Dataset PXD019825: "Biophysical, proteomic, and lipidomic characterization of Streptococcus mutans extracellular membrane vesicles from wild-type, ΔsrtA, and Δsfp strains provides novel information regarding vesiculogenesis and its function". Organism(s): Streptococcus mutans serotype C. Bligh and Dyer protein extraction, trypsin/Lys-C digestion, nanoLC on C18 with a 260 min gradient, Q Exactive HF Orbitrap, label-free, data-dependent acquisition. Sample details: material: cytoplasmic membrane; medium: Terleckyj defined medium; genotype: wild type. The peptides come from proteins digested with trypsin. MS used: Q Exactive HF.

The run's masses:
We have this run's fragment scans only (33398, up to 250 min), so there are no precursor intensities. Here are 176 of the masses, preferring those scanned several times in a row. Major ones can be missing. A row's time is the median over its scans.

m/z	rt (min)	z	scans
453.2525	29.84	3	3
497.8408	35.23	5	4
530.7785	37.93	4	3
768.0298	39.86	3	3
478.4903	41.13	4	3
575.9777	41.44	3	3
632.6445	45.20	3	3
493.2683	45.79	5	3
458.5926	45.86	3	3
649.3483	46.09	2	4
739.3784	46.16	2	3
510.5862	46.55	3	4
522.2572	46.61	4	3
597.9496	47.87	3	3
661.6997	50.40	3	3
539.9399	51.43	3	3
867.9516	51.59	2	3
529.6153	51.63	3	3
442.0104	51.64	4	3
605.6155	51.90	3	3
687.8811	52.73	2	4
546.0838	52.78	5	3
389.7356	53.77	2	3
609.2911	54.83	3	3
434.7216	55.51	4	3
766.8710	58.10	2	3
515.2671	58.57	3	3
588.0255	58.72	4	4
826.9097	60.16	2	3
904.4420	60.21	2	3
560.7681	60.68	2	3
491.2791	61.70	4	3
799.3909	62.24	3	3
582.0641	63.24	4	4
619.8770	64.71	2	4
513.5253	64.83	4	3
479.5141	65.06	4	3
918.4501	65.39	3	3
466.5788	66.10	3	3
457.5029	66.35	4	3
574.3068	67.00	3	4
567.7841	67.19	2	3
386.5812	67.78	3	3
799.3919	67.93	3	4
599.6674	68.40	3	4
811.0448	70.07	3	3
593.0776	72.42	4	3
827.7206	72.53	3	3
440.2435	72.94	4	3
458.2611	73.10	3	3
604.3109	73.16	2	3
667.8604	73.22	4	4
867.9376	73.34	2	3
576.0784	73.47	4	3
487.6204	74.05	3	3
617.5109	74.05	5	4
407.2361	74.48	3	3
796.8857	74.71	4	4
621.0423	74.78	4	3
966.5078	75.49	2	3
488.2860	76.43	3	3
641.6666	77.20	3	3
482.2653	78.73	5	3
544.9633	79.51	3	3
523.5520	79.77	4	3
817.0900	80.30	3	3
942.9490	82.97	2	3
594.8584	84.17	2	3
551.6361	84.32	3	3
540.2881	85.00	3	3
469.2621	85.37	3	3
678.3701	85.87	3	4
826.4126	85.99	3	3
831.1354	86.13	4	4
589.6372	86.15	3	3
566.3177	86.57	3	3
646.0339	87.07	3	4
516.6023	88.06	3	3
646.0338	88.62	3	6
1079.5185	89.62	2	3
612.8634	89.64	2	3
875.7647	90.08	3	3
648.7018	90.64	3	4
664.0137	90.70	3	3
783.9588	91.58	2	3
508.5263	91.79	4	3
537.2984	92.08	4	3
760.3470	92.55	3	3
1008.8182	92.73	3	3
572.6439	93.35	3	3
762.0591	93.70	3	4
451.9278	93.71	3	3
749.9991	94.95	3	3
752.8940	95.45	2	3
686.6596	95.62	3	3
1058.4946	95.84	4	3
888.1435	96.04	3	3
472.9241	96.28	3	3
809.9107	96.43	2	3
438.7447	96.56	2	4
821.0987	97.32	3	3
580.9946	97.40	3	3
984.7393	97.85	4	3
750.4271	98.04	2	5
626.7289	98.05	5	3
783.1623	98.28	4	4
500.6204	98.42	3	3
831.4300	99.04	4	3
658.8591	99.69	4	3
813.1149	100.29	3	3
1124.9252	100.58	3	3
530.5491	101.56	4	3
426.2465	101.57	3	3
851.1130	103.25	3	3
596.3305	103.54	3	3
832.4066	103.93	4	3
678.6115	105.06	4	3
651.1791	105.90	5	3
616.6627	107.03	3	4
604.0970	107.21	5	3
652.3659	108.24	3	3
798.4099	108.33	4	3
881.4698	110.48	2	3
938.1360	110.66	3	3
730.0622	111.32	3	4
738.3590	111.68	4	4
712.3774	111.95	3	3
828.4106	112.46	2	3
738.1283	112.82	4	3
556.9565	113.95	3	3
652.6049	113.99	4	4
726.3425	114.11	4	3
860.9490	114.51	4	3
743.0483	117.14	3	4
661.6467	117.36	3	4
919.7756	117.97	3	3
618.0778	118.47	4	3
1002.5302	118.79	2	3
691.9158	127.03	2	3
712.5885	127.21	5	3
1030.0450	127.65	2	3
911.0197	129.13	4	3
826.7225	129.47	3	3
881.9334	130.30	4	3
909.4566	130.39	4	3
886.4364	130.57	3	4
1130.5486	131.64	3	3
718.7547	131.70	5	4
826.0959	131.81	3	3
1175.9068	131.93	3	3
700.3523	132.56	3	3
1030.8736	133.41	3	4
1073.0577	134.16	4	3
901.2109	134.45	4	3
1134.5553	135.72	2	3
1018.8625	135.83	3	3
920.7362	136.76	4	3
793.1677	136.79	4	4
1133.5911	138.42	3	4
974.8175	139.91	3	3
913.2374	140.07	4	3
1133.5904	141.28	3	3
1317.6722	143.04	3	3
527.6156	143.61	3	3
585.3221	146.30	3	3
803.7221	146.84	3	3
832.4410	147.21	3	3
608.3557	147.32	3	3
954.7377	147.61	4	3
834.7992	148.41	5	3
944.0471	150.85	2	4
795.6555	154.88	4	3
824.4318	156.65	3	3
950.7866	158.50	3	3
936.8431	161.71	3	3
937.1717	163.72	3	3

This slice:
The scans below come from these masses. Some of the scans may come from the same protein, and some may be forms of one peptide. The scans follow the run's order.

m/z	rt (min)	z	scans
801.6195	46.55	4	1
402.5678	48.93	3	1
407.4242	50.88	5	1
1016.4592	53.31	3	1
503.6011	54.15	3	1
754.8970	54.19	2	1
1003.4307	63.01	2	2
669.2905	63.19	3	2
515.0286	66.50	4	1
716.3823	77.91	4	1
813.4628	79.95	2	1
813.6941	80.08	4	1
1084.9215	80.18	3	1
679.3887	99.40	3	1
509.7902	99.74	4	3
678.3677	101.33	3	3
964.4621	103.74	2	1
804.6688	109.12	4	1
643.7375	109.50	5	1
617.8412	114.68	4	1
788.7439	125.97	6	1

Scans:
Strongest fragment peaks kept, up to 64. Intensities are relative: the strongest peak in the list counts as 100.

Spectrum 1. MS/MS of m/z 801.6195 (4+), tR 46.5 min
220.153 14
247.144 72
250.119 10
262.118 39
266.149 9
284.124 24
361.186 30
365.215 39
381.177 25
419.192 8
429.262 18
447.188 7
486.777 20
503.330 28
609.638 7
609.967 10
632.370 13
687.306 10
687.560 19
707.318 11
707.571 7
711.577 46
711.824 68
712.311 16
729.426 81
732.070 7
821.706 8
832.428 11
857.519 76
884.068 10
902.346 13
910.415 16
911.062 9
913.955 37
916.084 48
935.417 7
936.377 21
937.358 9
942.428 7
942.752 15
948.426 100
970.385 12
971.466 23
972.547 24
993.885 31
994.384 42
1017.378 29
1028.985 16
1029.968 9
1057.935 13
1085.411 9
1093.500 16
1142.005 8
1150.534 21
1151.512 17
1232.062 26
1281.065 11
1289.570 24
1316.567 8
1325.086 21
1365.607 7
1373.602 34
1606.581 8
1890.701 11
Peptide call: VFNPPADYNEDDYYQREDDKPETVKR
Reliability: very high
Alternative assignments: none in contention
Protein: Adenylate kinase (adk, Q8DS33)
Explained peaks:
220.153 14 none
247.144 72 b2
250.119 10 none
262.118 39 internal FN
266.149 9 internal PPA
284.124 24 internal PAD
361.186 30 b3
365.215 39 y6++
381.177 25 internal PPAD
419.192 8 none
429.262 18 y7++
447.188 7 internal PADY
486.777 20 y8++
503.330 28 y4
609.638 7 y14+++
609.967 10 y14+++ isotope
632.370 13 y5
687.306 10 none
687.560 19 none
707.318 11 none
707.571 7 none
711.577 46 y23++++
711.824 68 y23++++ isotope
712.311 16 none
729.426 81 y6
732.070 7 none
821.706 8 y19+++
832.428 11 y13++
857.519 76 y7
884.068 10 none
902.346 13 none
910.415 16 none
911.062 9 none
913.955 37 y14++
916.084 48 y22+++
935.417 7 none
936.377 21 none
937.358 9 none
942.428 7 none
942.752 15 none
948.426 100 y23+++
970.385 12 none
971.466 23 y15++
972.547 24 y8
993.885 31 none
994.384 42 none
1017.378 29 none
1028.985 16 y16++
1029.968 9 none
1057.935 13 none
1085.411 9 none
1093.500 16 y17++
1142.005 8 y18-NH3++
1150.534 21 y18++
1151.512 17 none
1232.062 26 y19++
1281.065 11 y20-NH3++
1289.570 24 y20++
1316.567 8 y21-NH3++
1325.086 21 y21++
1365.607 7 none
1373.602 34 y22++
1606.581 8 none
1890.701 11 none

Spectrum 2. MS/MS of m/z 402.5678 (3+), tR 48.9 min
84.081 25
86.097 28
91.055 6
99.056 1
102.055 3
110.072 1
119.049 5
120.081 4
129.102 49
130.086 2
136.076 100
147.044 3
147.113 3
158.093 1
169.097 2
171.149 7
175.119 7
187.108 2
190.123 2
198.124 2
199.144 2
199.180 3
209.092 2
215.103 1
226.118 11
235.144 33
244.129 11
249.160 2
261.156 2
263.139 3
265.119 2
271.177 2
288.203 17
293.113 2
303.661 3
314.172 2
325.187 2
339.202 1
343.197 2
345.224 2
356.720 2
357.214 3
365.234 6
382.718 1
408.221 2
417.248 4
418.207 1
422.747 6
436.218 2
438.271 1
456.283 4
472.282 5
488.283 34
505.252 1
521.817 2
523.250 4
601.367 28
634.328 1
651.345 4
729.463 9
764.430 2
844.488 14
Peptide call: YVVDKIAELR
Reliability: very high
Alternative assignments: none in contention
Protein: Deoxyribonuclease (SMU_341, Q8DVW9)
Explained peaks:
84.081 25 imm K-NH3
86.097 28 imm L/I
91.055 6 none
99.056 1 none
102.055 3 imm E
110.072 1 none
119.049 5 none
120.081 4 none
129.102 49 none
130.086 2 none
136.076 100 imm Y
147.044 3 none
147.113 3 none
158.093 1 y1-NH3
169.097 2 none
171.149 7 internal VV-CO
175.119 7 y1
187.108 2 internal VD-CO
190.123 2 none
198.124 2 none
199.144 2 internal VV
199.180 3 none
209.092 2 none
215.103 1 internal VD
226.118 11 none
235.144 33 a2
244.129 11 internal DK
249.160 2 none
261.156 2 none
263.139 3 b2
265.119 2 none
271.177 2 y2-NH3
288.203 17 y2
293.113 2 none
303.661 3 none
314.172 2 internal VVD
325.187 2 none
339.202 1 none
343.197 2 internal VDK
345.224 2 none
356.720 2 y6-NH3++
357.214 3 internal DKI
365.234 6 y6++
382.718 1 none
408.221 2 none
417.248 4 y3
418.207 1 none
422.747 6 y7++
436.218 2 none
438.271 1 none
456.283 4 internal VDKI
472.282 5 y8++
488.283 34 y4
505.252 1 none
521.817 2 y9++
523.250 4 none
601.367 28 y5
634.328 1 none
651.345 4 none
729.463 9 y6
764.430 2 none
844.488 14 y7
Likely co-fragmented peptide: GSKYEYLIKDFNK [z=4] - 147.113 -> y1; 261.156 -> y2; 408.221 -> y3; 436.218 -> b4; 523.250 -> y4; 651.345 -> y5; 764.430 -> y6

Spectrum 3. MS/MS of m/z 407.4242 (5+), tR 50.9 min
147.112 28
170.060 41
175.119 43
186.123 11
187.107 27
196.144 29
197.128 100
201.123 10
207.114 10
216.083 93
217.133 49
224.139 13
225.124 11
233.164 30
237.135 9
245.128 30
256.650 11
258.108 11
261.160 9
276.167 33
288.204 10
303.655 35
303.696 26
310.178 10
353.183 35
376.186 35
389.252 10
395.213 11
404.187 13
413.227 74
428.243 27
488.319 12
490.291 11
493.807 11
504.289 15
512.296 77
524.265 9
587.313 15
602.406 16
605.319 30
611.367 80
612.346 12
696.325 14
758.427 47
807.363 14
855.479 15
Peptide call: QIQLSKDHDLPFVVHTR
Reliability: high
Alternative assignments: none in contention
Protein: Deoxyribonuclease (SMU_341, Q8DVW9)
Explained peaks:
147.112 28 none
170.060 41 none
175.119 43 y1
186.123 11 none
187.107 27 none
196.144 29 none
197.128 100 none
201.123 10 none
207.114 10 y3++
216.083 93 none
217.133 49 none
224.139 13 b2-H2O
225.124 11 b2-NH3
233.164 30 none
237.135 9 none
245.128 30 none
256.650 11 y4++
258.108 11 none
261.160 9 none
276.167 33 y2
288.204 10 none
303.655 35 none
303.696 26 none
310.178 10 none
353.183 35 b3-NH3
376.186 35 none
389.252 10 none
395.213 11 y3-H2O
404.187 13 none
413.227 74 y3
428.243 27 y7++
488.319 12 none
490.291 11 none
493.807 11 none
504.289 15 none
512.296 77 y4
524.265 9 b9-H2O++
587.313 15 none
602.406 16 none
605.319 30 none
611.367 80 y5
612.346 12 none
696.325 14 none
758.427 47 y6
807.363 14 none
855.479 15 y7

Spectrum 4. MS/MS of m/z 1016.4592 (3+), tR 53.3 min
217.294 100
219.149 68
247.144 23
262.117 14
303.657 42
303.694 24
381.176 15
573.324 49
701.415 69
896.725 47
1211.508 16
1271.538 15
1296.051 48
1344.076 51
Relative to scan 1, the neutral mass is about 156.09 Da lighter. Shared peaks include that scan's b2. Shifted by that mass, divided by the ion's charge: scan 1's y6 to 573.324 (y5 here), y7 to 701.415 (y6 here), y20++ to 1211.508 (y19++ here).
Peptide call: VFNPPADYNEDDYYQREDDKPETVK
Reliability: low
Alternative assignments: none in contention
Protein: Adenylate kinase (adk, Q8DS33), if the peptide is right
Explained peaks:
217.294 100 none
219.149 68 a2
247.144 23 b2
262.117 14 internal FN
303.657 42 none
303.694 24 none
381.176 15 internal PPAD
573.324 49 y5
701.415 69 y6
896.725 47 none
1211.508 16 y19++
1271.538 15 none
1296.051 48 none
1344.076 51 y22++

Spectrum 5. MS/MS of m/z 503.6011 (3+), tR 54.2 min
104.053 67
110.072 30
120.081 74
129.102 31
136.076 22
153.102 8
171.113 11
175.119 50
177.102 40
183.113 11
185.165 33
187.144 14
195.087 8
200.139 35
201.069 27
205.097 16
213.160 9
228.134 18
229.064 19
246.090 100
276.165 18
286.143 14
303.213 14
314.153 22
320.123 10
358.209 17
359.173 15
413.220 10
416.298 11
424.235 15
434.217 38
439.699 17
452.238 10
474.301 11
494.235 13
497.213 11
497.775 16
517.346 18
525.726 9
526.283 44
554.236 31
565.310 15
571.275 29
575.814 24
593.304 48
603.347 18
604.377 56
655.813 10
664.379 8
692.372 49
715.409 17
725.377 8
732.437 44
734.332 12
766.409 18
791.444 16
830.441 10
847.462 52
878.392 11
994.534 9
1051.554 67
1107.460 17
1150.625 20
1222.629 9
Peptide call: MNIVGFDQSTIKR
Reliability: very high
Alternative assignments: none in contention
Protein: Deoxyribonuclease (SMU_341, Q8DVW9)
Explained peaks:
104.053 67 imm M
110.072 30 none
120.081 74 imm F
129.102 31 none
136.076 22 none
153.102 8 none
171.113 11 none
175.119 50 y1
177.102 40 internal GF-CO
183.113 11 none
185.165 33 internal IV-CO
187.144 14 none
195.087 8 none
200.139 35 y3-NH3++
201.069 27 none
205.097 16 internal GF
213.160 9 internal IV
228.134 18 internal NI
229.064 19 b2-NH3
246.090 100 b2
276.165 18 none
286.143 14 none
303.213 14 y2
314.153 22 none
320.123 10 internal GFD
358.209 17 y6-NH3++
359.173 15 b3
413.220 10 none
416.298 11 y3
424.235 15 y7++
434.217 38 none
439.699 17 none
452.238 10 none
474.301 11 none
494.235 13 none
497.213 11 none
497.775 16 none
517.346 18 y4
525.726 9 none
526.283 44 y9++
554.236 31 none
565.310 15 none
571.275 29 none
575.814 24 y10++
593.304 48 none
603.347 18 none
604.377 56 y5
655.813 10 none
664.379 8 none
692.372 49 none
715.409 17 y6-NH3
725.377 8 none
732.437 44 y6
734.332 12 none
766.409 18 none
791.444 16 none
830.441 10 y7-NH3
847.462 52 y7
878.392 11 none
994.534 9 y8
1051.554 67 y9
1107.460 17 none
1150.625 20 y10
1222.629 9 none
Likely co-fragmented peptide: HGIEGVVVIGGDGSYHGAMR [z=4] - 195.087 -> b2; 434.217 -> y4; 494.235 -> b5; 571.275 -> y5; 593.304 -> b6; 692.372 -> b7; 791.444 -> b8; 878.392 -> y8; 1107.460 -> y11

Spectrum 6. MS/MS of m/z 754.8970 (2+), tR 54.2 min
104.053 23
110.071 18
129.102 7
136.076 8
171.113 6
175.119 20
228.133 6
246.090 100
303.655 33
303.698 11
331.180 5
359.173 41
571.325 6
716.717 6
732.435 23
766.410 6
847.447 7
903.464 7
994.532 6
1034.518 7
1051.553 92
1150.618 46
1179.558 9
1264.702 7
Same neutral mass as scan 5, in a different charge state and at about the same time. The peaks in common include scan 5's b2, b3, y1, y6, y8, y9 and y10.
Peptide call: MNIVGFDQSTIKR
Reliability: very high
Alternative assignments: none in contention
Protein: Deoxyribonuclease (SMU_341, Q8DVW9)
Explained peaks:
104.053 23 imm M
110.071 18 none
129.102 7 none
136.076 8 none
171.113 6 none
175.119 20 y1
228.133 6 internal NI
246.090 100 b2
303.655 33 none
303.698 11 none
331.180 5 a3
359.173 41 b3
571.325 6 none
716.717 6 none
732.435 23 y6
766.410 6 none
847.447 7 none
903.464 7 none
994.532 6 y8
1034.518 7 y9-NH3
1051.553 92 y9
1150.618 46 y10
1179.558 9 none
1264.702 7 none

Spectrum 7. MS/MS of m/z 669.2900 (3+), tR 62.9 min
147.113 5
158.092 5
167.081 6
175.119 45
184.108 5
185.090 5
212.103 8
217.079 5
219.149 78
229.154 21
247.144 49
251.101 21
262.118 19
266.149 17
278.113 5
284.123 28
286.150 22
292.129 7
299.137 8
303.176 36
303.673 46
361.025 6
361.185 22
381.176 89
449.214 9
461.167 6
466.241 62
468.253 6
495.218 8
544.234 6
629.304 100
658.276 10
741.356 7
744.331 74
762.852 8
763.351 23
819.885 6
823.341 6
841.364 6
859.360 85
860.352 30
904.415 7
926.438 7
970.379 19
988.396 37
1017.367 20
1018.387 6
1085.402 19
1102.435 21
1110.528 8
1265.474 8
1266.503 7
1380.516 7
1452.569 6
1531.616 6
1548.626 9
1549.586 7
Peptide call: VFNPPADYNEDDYYQR
Reliability: very high
Alternative assignments: none in contention
Protein: Adenylate kinase (adk, Q8DS33)
Explained peaks:
147.113 5 none
158.092 5 y1-NH3
167.081 6 none
175.119 45 y1
184.108 5 internal NP-CO
185.090 5 none
212.103 8 internal NP
217.079 5 none
219.149 78 a2
229.154 21 none
247.144 49 b2
251.101 21 none
262.118 19 internal FN
266.149 17 internal PPA
278.113 5 internal YN
284.123 28 internal PAD
286.150 22 y2-NH3
292.129 7 internal YQ
299.137 8 none
303.176 36 y2
303.673 46 none
361.025 6 none
361.185 22 b3
381.176 89 internal PPAD
449.214 9 y3-NH3
461.167 6 none
466.241 62 y3
468.253 6 none
495.218 8 none
544.234 6 none
629.304 100 y4
658.276 10 none
741.356 7 b7
744.331 74 y5
762.852 8 none
763.351 23 none
819.885 6 none
823.341 6 y13++
841.364 6 none
859.360 85 y6
860.352 30 none
904.415 7 b8
926.438 7 none
970.379 19 y7-H2O
988.396 37 y7
1017.367 20 none
1018.387 6 none
1085.402 19 y8-NH3
1102.435 21 y8
1110.528 8 none
1265.474 8 none
1266.503 7 none
1380.516 7 y10
1452.569 6 none
1531.616 6 y12-NH3
1548.626 9 y12
1549.586 7 none

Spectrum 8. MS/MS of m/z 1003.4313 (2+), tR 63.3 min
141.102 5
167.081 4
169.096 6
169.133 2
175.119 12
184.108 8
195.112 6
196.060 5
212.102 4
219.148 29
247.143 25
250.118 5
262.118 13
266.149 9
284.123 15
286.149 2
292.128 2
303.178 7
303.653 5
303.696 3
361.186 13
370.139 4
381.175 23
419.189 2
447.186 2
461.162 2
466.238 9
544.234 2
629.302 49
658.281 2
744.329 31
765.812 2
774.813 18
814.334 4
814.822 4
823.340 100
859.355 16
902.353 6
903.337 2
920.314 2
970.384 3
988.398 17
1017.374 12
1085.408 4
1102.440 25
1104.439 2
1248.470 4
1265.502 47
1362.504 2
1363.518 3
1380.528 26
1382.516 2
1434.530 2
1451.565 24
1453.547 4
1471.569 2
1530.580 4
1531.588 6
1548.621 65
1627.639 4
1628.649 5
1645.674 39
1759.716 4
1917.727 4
Same neutral mass as scan 7, at another charge and at about the same time. Shared peaks include scan 7's y4, y5, y6, y7, y8, y10, y12 and y13++.
Peptide call: VFNPPADYNEDDYYQR
Reliability: very high
Alternative assignments: none in contention
Protein: Adenylate kinase (adk, Q8DS33)
Explained peaks:
141.102 5 internal PA-CO
167.081 4 none
169.096 6 internal PA
169.133 2 none
175.119 12 y1
184.108 8 internal NP-CO
195.112 6 internal PP
196.060 5 none
212.102 4 internal NP
219.148 29 a2
247.143 25 b2
250.118 5 none
262.118 13 internal FN
266.149 9 internal PPA
284.123 15 internal PAD
286.149 2 y2-NH3
292.128 2 internal YQ
303.178 7 y2
303.653 5 none
303.696 3 none
361.186 13 b3
370.139 4 none
381.175 23 internal PPAD
419.189 2 none
447.186 2 internal PADY
461.162 2 none
466.238 9 y3
544.234 2 none
629.302 49 y4
658.281 2 internal PPADYN
744.329 31 y5
765.812 2 y12-H2O++
774.813 18 y12++
814.334 4 y13-H2O++
814.822 4 y13-NH3++
823.340 100 y13++
859.355 16 y6
902.353 6 none
903.337 2 none
920.314 2 none
970.384 3 y7-H2O
988.398 17 y7
1017.374 12 none
1085.408 4 y8-NH3
1102.440 25 y8
1104.439 2 none
1248.470 4 y9-NH3
1265.502 47 y9
1362.504 2 none
1363.518 3 none
1380.528 26 y10
1382.516 2 none
1434.530 2 y11-NH3
1451.565 24 y11
1453.547 4 none
1471.569 2 none
1530.580 4 none
1531.588 6 y12-NH3
1548.621 65 y12
1627.639 4 none
1628.649 5 y13-NH3
1645.674 39 y13
1759.716 4 y14
1917.727 4 none

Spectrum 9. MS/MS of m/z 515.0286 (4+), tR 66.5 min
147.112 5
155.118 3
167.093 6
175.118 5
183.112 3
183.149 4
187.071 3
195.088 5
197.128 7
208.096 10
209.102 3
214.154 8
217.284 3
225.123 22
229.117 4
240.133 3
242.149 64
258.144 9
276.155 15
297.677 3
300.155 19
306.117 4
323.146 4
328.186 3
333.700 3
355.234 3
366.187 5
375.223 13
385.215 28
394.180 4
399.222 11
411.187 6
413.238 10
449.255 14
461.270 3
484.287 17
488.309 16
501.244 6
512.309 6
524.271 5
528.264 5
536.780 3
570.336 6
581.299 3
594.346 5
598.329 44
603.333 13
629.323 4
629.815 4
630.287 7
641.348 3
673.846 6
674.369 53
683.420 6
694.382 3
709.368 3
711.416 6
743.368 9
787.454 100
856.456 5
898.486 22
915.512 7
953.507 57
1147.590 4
Peptide call: RLDVNIAQGHPIIEYYR
Reliability: very high
Alternative assignments: none in contention
Protein: Adenylate kinase (adk, Q8DS33)
Explained peaks:
147.112 5 none
155.118 3 none
167.093 6 none
175.118 5 y1
183.112 3 none
183.149 4 none
187.071 3 none
195.088 5 none
197.128 7 none
208.096 10 none
209.102 3 none
214.154 8 none
217.284 3 none
225.123 22 none
229.117 4 none
240.133 3 none
242.149 64 none
258.144 9 none
276.155 15 none
297.677 3 none
300.155 19 none
306.117 4 none
323.146 4 internal QGH
328.186 3 internal LDV
333.700 3 none
355.234 3 none
366.187 5 none
375.223 13 none
385.215 28 b3
394.180 4 internal AQGH
399.222 11 none
411.187 6 none
413.238 10 none
449.255 14 none
461.270 3 none
484.287 17 b4
488.309 16 none
501.244 6 y3
512.309 6 none
524.271 5 none
528.264 5 none
536.780 3 y8-H2O++
570.336 6 a5
581.299 3 b5-NH3
594.346 5 none
598.329 44 b5
603.333 13 none
629.323 4 y10-H2O++
629.815 4 y10-NH3++
630.287 7 y4
641.348 3 none
673.846 6 y11++
674.369 53 none
683.420 6 a6
694.382 3 b6-NH3
709.368 3 none
711.416 6 b6
743.368 9 y5
787.454 100 none
856.456 5 y6
898.486 22 none
915.512 7 none
953.507 57 y7
1147.590 4 y9
Likely co-fragmented peptide: LQIADLVEK [z=2] - 147.112 -> y1; 242.149 -> b2; 276.155 -> y2; 355.234 -> b3; 375.223 -> y3; 488.309 -> y4; 603.333 -> y5; 674.369 -> y6; 787.454 -> y7; 915.512 -> y8

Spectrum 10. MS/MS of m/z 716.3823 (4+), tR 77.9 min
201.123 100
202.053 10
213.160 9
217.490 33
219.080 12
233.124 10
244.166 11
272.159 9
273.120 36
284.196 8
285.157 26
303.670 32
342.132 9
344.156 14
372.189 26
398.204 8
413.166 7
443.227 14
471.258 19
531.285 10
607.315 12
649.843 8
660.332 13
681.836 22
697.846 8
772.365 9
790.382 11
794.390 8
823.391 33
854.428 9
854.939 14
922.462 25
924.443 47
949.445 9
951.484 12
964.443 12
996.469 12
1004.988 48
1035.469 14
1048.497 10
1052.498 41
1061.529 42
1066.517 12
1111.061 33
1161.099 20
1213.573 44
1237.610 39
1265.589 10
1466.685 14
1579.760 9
Peptide call: no reliable match

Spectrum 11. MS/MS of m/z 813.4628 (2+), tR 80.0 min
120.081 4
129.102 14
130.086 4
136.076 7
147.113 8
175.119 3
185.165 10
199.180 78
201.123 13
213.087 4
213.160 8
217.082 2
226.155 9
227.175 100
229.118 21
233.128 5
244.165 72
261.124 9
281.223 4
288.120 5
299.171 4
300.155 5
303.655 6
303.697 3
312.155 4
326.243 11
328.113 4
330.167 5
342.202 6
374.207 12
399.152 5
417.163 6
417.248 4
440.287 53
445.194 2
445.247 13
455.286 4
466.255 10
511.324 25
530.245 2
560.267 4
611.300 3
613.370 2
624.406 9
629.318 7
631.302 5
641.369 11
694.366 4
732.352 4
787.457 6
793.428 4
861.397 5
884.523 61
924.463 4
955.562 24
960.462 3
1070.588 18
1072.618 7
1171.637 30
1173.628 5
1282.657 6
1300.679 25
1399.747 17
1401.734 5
Peptide call: ILVETDAPYLAPVPK
Reliability: very high
Alternative assignments: none in contention
Protein: Deoxyribonuclease (SMU_341, Q8DVW9)
Explained peaks:
120.081 4 none
129.102 14 y1-H2O
130.086 4 y1-NH3
136.076 7 imm Y
147.113 8 y1
175.119 3 none
185.165 10 internal LV-CO
199.180 78 a2
201.123 13 internal VE-CO
213.087 4 none
213.160 8 internal LV
217.082 2 internal TD
226.155 9 y2-H2O
227.175 100 b2
229.118 21 internal VE
233.128 5 internal PY-CO
244.165 72 y2
261.124 9 internal PY
281.223 4 none
288.120 5 internal TDA
299.171 4 none
300.155 5 none
303.655 6 none
303.697 3 none
312.155 4 internal VET-H2O
326.243 11 b3
328.113 4 none
330.167 5 internal VET
342.202 6 internal LVE
374.207 12 internal PYL
399.152 5 none
417.163 6 internal ETDA
417.248 4 none
440.287 53 y4
445.194 2 internal VETD
445.247 13 internal APYL
455.286 4 b4
466.255 10 none
511.324 25 y5
530.245 2 none
560.267 4 none
611.300 3 none
613.370 2 none
624.406 9 y6
629.318 7 none
631.302 5 none
641.369 11 internal PYLAPV
694.366 4 none
732.352 4 none
787.457 6 none
793.428 4 none
861.397 5 none
884.523 61 y8
924.463 4 none
955.562 24 y9
960.462 3 none
1070.588 18 y10
1072.618 7 none
1171.637 30 y11
1173.628 5 none
1282.657 6 y12-H2O
1300.679 25 y12
1399.747 17 y13
1401.734 5 none

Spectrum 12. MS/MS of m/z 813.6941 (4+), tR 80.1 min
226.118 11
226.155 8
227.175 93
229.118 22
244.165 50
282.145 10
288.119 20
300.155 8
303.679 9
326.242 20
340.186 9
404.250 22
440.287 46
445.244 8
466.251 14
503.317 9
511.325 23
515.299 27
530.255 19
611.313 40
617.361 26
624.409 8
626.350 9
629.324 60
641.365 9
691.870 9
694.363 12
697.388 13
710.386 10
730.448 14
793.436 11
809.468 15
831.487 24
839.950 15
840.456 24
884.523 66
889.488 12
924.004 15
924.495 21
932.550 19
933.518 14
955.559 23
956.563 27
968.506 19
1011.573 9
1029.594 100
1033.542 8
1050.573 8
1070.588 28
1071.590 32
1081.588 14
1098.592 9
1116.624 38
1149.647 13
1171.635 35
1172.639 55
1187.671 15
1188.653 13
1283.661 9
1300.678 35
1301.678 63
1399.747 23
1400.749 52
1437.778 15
Peptide call: EGTNKVPLEIKDLPSGVSAEASPTTINVTVGK
Reliability: high
Alternative assignments: none in contention
Protein: YbbR-like domain-containing protein (SMU_1427c, Q8DTC5)
Explained peaks:
226.118 11 none
226.155 8 none
227.175 93 none
229.118 22 none
244.165 50 none
282.145 10 internal PTT-H2O
288.119 20 b3
300.155 8 internal PTT
303.679 9 none
326.242 20 none
340.186 9 internal PLE
404.250 22 y4
440.287 46 none
445.244 8 none
466.251 14 none
503.317 9 y5
511.325 23 none
515.299 27 y10++
530.255 19 b5
611.313 40 b6-H2O
617.361 26 y6
624.409 8 none
626.350 9 internal PTTINV
629.324 60 b6
641.365 9 none
691.870 9 none
694.363 12 y14++
697.388 13 none
710.386 10 b13-H2O++
730.448 14 y7
793.436 11 none
809.468 15 none
831.487 24 y8
839.950 15 b16++
840.456 24 b16++ isotope
884.523 66 none
889.488 12 b17++
924.004 15 b18-H2O++
924.495 21 b18-NH3++
932.550 19 y9
933.518 14 none
955.559 23 none
956.563 27 none
968.506 19 b9
1011.573 9 y10-H2O
1029.594 100 y10
1033.542 8 none
1050.573 8 none
1070.588 28 none
1071.590 32 none
1081.588 14 b10
1098.592 9 none
1116.624 38 y11
1149.647 13 none
1171.635 35 none
1172.639 55 none
1187.671 15 y12
1188.653 13 none
1283.661 9 none
1300.678 35 none
1301.678 63 none
1399.747 23 none
1400.749 52 none
1437.778 15 b13
Likely co-fragmented peptide: ILVETDAPYLAPVPK [z=2] - 227.175 -> b2; 244.165 -> y2; 326.242 -> b3; 440.287 -> y4; 511.325 -> y5; 624.409 -> y6; 884.523 -> y8; 955.559 -> y9; 1070.588 -> y10; 1171.635 -> y11; 1300.678 -> y12; 1399.747 -> y13

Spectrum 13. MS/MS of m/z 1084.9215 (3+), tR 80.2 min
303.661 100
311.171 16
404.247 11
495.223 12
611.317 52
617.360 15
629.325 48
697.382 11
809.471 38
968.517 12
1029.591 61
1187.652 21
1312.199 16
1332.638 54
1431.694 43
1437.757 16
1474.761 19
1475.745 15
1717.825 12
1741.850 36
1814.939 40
Peptide call: EGTNKVPLEIKDLPSGVSAEASPTTINVTVGK picked at isotope +1
Reliability: high
Alternative assignments: none in contention
Protein: YbbR-like domain-containing protein (SMU_1427c, Q8DTC5)
Explained peaks:
303.661 100 none
311.171 16 none
404.247 11 y4
495.223 12 none
611.317 52 b6-H2O
617.360 15 y6
629.325 48 b6
697.382 11 none
809.471 38 none
968.517 12 b9
1029.591 61 y10
1187.652 21 y12
1312.199 16 y26++
1332.638 54 none
1431.694 43 none
1437.757 16 none
1474.761 19 y15
1475.745 15 none
1717.825 12 none
1741.850 36 none
1814.939 40 y19

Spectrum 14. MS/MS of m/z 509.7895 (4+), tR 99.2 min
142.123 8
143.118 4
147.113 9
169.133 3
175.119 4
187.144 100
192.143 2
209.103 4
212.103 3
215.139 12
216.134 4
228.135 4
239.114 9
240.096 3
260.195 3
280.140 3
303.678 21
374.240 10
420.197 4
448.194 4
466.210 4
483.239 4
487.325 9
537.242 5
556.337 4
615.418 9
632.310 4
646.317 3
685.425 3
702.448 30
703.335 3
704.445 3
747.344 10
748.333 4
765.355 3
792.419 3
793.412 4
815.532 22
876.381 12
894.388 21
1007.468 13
Peptide call: TIEQAHALDEILSKLNLK
Reliability: high
Alternative assignments: none in contention
Protein: Adenylate kinase (adk, Q8DS33)
Explained peaks:
142.123 8 none
143.118 4 none
147.113 9 y1
169.133 3 none
175.119 4 none
187.144 100 a2
192.143 2 none
209.103 4 internal AH
212.103 3 none
215.139 12 b2
216.134 4 internal SK
228.135 4 internal LN
239.114 9 none
240.096 3 none
260.195 3 y2
280.140 3 internal AHA
303.678 21 none
374.240 10 y3
420.197 4 none
448.194 4 none
466.210 4 none
483.239 4 none
487.325 9 y4
537.242 5 none
556.337 4 none
615.418 9 y5
632.310 4 none
646.317 3 none
685.425 3 y6-NH3
702.448 30 y6
703.335 3 none
704.445 3 none
747.344 10 none
748.333 4 none
765.355 3 none
792.419 3 none
793.412 4 none
815.532 22 y7
876.381 12 none
894.388 21 none
1007.468 13 none

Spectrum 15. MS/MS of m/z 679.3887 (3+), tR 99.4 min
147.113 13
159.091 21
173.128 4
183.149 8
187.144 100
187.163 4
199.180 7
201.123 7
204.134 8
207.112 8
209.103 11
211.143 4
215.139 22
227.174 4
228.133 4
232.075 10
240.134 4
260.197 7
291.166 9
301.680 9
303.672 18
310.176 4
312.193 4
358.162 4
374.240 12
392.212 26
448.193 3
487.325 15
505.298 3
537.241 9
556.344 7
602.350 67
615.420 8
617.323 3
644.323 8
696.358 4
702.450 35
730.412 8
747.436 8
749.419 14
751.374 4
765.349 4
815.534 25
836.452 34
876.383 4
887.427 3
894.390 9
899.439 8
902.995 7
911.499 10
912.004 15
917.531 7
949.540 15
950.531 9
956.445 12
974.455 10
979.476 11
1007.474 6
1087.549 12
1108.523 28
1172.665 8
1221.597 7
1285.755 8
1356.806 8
The same neutral mass as scan 14, in a different charge state and at about the same time. The peaks in common include scan 14's b2, y1, y2, y3, y4, y5, y6 and y7.
Peptide call: TIEQAHALDEILSKLNLK
Reliability: high
Alternative assignments: none in contention
Protein: Adenylate kinase (adk, Q8DS33)
Explained peaks:
147.113 13 y1
159.091 21 none
173.128 4 internal LS-CO
183.149 8 none
187.144 100 a2
187.163 4 none
199.180 7 internal IL-CO
201.123 7 internal LS
204.134 8 none
207.112 8 none
209.103 11 internal AH
211.143 4 none
215.139 22 b2
227.174 4 internal IL
228.133 4 internal LN
232.075 10 none
240.134 4 none
260.197 7 y2
291.166 9 none
301.680 9 none
303.672 18 none
310.176 4 none
312.193 4 none
358.162 4 internal LDE
374.240 12 y3
392.212 26 none
448.193 3 none
487.325 15 y4
505.298 3 none
537.241 9 none
556.344 7 none
602.350 67 none
615.420 8 y5
617.323 3 none
644.323 8 none
696.358 4 none
702.450 35 y6
730.412 8 none
747.436 8 y13++
749.419 14 none
751.374 4 b7
765.349 4 none
815.534 25 y7
836.452 34 none
876.383 4 none
887.427 3 none
894.390 9 none
899.439 8 none
902.995 7 y16-NH3++
911.499 10 y16++
912.004 15 y16++ isotope
917.531 7 none
949.540 15 none
950.531 9 none
956.445 12 none
974.455 10 none
979.476 11 b9
1007.474 6 none
1087.549 12 none
1108.523 28 b10
1172.665 8 y10
1221.597 7 b11
1285.755 8 y11
1356.806 8 y12
Likely co-fragmented peptide: VKTDEAWGSLLSFPITSGK [z=3] - 204.134 -> y2; 291.166 -> y3; 392.212 -> y4; 505.298 -> y5; 602.350 -> y6; 644.323 -> b6; 749.419 -> y7; 836.452 -> y8; 887.427 -> b8; 949.540 -> y9; 974.455 -> b9

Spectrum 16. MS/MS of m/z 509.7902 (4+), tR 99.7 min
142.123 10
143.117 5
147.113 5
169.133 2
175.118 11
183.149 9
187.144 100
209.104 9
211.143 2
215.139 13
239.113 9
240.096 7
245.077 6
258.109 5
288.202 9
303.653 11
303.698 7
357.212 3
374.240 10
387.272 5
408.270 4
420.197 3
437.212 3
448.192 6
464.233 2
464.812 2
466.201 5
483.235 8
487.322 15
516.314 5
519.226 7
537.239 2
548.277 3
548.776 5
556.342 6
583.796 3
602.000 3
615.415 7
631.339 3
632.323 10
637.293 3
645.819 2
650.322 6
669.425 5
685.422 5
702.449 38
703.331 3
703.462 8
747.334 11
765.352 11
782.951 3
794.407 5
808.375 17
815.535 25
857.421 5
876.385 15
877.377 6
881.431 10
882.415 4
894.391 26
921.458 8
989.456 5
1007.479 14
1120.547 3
The same precursor as scan 14. Recurring here: that scan's b2, y1, y3, y4, y5, y6 and y7.
Peptide call: TIEQAHALDEILSKLNLK
Reliability: very high
Alternative assignments: none in contention
Protein: Adenylate kinase (adk, Q8DS33)
Explained peaks:
142.123 10 none
143.117 5 none
147.113 5 y1
169.133 2 none
175.118 11 none
183.149 9 none
187.144 100 a2
209.104 9 none
211.143 2 none
215.139 13 b2
239.113 9 none
240.096 7 none
245.077 6 none
258.109 5 none
288.202 9 none
303.653 11 none
303.698 7 none
357.212 3 y3-NH3
374.240 10 y3
387.272 5 none
408.270 4 y7++
420.197 3 none
437.212 3 internal HALD
448.192 6 none
464.233 2 none
464.812 2 y8++
466.201 5 internal EQAH
483.235 8 none
487.322 15 y4
516.314 5 none
519.226 7 none
537.239 2 none
548.277 3 none
548.776 5 none
556.342 6 none
583.796 3 none
602.000 3 none
615.415 7 y5
631.339 3 none
632.323 10 none
637.293 3 none
645.819 2 none
650.322 6 none
669.425 5 none
685.422 5 y6-NH3
702.449 38 y6
703.331 3 none
703.462 8 none
747.334 11 none
765.352 11 none
782.951 3 y14++
794.407 5 none
808.375 17 none
815.535 25 y7
857.421 5 none
876.385 15 none
877.377 6 none
881.431 10 none
882.415 4 none
894.391 26 none
921.458 8 none
989.456 5 none
1007.479 14 none
1120.547 3 none

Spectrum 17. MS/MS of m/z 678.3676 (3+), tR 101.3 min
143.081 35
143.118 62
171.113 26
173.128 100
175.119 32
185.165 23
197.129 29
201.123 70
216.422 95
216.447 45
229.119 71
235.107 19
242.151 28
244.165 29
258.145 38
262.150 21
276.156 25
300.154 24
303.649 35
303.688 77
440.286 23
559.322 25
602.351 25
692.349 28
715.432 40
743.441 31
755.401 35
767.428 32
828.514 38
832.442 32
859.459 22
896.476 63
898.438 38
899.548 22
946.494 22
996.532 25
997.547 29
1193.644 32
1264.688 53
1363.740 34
Peptide call: QIQLSKDHDLPFVVHTR
Reliability: low
Alternative assignments: none in contention
Protein: Deoxyribonuclease (SMU_341, Q8DVW9), if the peptide is right
Explained peaks:
143.081 35 none
143.118 62 none
171.113 26 none
173.128 100 none
175.119 32 y1
185.165 23 none
197.129 29 none
201.123 70 none
216.422 95 none
216.447 45 none
229.119 71 none
235.107 19 none
242.151 28 b2
244.165 29 none
258.145 38 none
262.150 21 none
276.156 25 none
300.154 24 none
303.649 35 none
303.688 77 none
440.286 23 none
559.322 25 none
602.351 25 none
692.349 28 none
715.432 40 none
743.441 31 none
755.401 35 none
767.428 32 none
828.514 38 none
832.442 32 y14++
859.459 22 none
896.476 63 y15++
898.438 38 none
899.548 22 none
946.494 22 none
996.532 25 none
997.547 29 none
1193.644 32 none
1264.688 53 none
1363.740 34 none

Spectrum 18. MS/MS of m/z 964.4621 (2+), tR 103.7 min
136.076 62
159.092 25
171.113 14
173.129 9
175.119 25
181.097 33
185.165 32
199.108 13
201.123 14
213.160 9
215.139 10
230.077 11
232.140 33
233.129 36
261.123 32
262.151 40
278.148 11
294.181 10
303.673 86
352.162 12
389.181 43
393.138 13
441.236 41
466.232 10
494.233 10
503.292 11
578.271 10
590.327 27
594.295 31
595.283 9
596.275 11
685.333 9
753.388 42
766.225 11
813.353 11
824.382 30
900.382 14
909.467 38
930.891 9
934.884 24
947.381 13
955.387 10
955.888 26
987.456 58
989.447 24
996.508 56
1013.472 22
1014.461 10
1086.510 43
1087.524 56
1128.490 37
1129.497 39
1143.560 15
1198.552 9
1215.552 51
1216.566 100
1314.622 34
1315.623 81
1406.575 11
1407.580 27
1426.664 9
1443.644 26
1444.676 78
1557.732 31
Peptide call: no confident match

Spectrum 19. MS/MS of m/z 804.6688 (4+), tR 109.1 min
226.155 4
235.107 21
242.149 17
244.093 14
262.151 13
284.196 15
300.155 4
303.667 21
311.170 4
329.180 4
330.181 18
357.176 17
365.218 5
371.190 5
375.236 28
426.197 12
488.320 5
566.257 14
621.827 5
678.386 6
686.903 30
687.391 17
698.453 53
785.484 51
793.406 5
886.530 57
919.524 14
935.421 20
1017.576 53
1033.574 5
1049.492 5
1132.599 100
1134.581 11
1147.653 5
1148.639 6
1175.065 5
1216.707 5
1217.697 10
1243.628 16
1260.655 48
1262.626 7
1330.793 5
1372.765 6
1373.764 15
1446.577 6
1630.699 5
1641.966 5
Peptide call: VIALGEIGLDYHWMEDPKEVQIEVFKR picked at isotope +1
Reliability: low
Alternative assignments: none in contention
Protein: Deoxyribonuclease (SMU_341, Q8DVW9), if the peptide is right
Explained peaks:
226.155 4 none
235.107 21 none
242.149 17 none
244.093 14 none
262.151 13 none
284.196 15 b3
300.155 4 none
303.667 21 none
311.170 4 none
329.180 4 none
330.181 18 none
357.176 17 none
365.218 5 none
371.190 5 none
375.236 28 none
426.197 12 none
488.320 5 none
566.257 14 none
621.827 5 none
678.386 6 y5
686.903 30 y11++
687.391 17 none
698.453 53 none
785.484 51 none
793.406 5 none
886.530 57 none
919.524 14 y7
935.421 20 none
1017.576 53 none
1033.574 5 none
1049.492 5 none
1132.599 100 none
1134.581 11 none
1147.653 5 y9
1148.639 6 none
1175.065 5 y18++
1216.707 5 none
1217.697 10 none
1243.628 16 none
1260.655 48 none
1262.626 7 none
1330.793 5 none
1372.765 6 none
1373.764 15 none
1446.577 6 none
1630.699 5 none
1641.966 5 none

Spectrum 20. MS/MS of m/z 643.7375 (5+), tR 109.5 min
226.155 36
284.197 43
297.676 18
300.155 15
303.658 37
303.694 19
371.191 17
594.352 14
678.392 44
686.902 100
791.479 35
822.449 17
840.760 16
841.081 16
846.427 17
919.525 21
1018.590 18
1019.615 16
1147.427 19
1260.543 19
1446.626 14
Peptide call: VIALGEIGLDYHWMEDPKEVQIEVFKR
Reliability: low
Alternative assignments: none in contention
Protein: Deoxyribonuclease (SMU_341, Q8DVW9), if the peptide is right
Explained peaks:
226.155 36 internal PK
284.197 43 b3
297.676 18 none
300.155 15 internal LGE
303.658 37 none
303.694 19 none
371.191 17 internal QIE
594.352 14 none
678.392 44 y5
686.902 100 y11++
791.479 35 y6
822.449 17 none
840.760 16 none
841.081 16 none
846.427 17 b22+++
919.525 21 y7
1018.590 18 y8
1019.615 16 none
1147.427 19 none
1260.543 19 none
1446.626 14 none

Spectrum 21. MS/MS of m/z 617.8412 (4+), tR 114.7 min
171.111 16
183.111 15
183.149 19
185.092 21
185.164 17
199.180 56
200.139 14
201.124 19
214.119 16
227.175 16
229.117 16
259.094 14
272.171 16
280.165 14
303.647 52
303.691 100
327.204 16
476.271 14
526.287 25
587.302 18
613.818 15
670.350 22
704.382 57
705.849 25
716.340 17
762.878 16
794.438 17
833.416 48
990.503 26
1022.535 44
Peptide call: ILPSIIDPTKTDLEVEVEELSK
Reliability: low
Alternative assignments: none in contention
Protein: YbbR-like domain-containing protein (SMU_1427c, Q8DTC5), if the peptide is right
Explained peaks:
171.111 16 none
183.111 15 none
183.149 19 none
185.092 21 none
185.164 17 none
199.180 56 a2
200.139 14 none
201.124 19 none
214.119 16 none
227.175 16 b2
229.117 16 none
259.094 14 none
272.171 16 none
280.165 14 none
303.647 52 none
303.691 100 none
327.204 16 internal PTK
476.271 14 y4
526.287 25 internal PSIID
587.302 18 y5-H2O
613.818 15 none
670.350 22 none
704.382 57 y6
705.849 25 none
716.340 17 none
762.878 16 none
794.438 17 none
833.416 48 y7
990.503 26 none
1022.535 44 none

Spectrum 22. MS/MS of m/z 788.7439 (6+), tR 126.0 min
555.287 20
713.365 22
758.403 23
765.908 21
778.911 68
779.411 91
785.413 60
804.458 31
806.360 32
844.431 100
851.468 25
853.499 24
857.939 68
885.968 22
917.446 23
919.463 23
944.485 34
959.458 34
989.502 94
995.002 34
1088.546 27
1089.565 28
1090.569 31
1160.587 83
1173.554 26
Peptide call: no reliable match

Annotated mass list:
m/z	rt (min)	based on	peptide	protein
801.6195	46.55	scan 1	VFNPPADYNEDDYYQREDDKPETVKR	adk
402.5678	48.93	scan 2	YVVDKIAELR	Deoxyribonuclease (Q8DVW9)
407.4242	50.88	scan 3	QIQLSKDHDLPFVVHTR	Deoxyribonuclease (Q8DVW9)
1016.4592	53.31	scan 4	VFNPPADYNEDDYYQREDDKPETVK (uncertain)	adk, if the peptide is right
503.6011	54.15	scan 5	MNIVGFDQSTIKR	Deoxyribonuclease (Q8DVW9)
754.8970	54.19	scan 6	MNIVGFDQSTIKR	Deoxyribonuclease (Q8DVW9)
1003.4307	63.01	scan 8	VFNPPADYNEDDYYQR	adk
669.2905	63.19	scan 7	VFNPPADYNEDDYYQR	adk
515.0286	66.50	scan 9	RLDVNIAQGHPIIEYYR	adk
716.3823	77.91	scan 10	unassigned	-
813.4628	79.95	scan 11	ILVETDAPYLAPVPK	Deoxyribonuclease (Q8DVW9)
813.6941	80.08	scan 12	EGTNKVPLEIKDLPSGVSAEASPTTINVTVGK	YbbR-like domain-containing protein (Q8DTC5)
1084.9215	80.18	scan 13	EGTNKVPLEIKDLPSGVSAEASPTTINVTVGK picked at isotope +1	YbbR-like domain-containing protein (Q8DTC5)
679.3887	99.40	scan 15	TIEQAHALDEILSKLNLK	adk
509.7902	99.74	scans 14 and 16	TIEQAHALDEILSKLNLK	adk
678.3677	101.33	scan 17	QIQLSKDHDLPFVVHTR (uncertain)	Deoxyribonuclease (Q8DVW9), if the peptide is right
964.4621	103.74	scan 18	unassigned	-
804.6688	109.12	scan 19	VIALGEIGLDYHWMEDPKEVQIEVFKR picked at isotope +1 (uncertain)	Deoxyribonuclease (Q8DVW9), if the peptide is right
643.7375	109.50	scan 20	VIALGEIGLDYHWMEDPKEVQIEVFKR (uncertain)	Deoxyribonuclease (Q8DVW9), if the peptide is right
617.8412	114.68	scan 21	ILPSIIDPTKTDLEVEVEELSK (uncertain)	YbbR-like domain-containing protein (Q8DTC5), if the peptide is right
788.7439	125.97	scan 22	unassigned	-

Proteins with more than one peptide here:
- Scans 1, 7, 8, 9, 14, 15 and 16: 4 peptides of Adenylate kinase (adk, Q8DS33). These scans cover residues 90-107 and 141-183 of its 212 residues. Scan 4 may belong here too.
- Scans 2, 3, 5, 6 and 11: 4 peptides of Deoxyribonuclease (SMU_341, Q8DVW9). These scans cover residues 76-88, 157-173, 241-255 and 267-276 of its 299 residues. Scans 17, 19 and 20 may belong here too.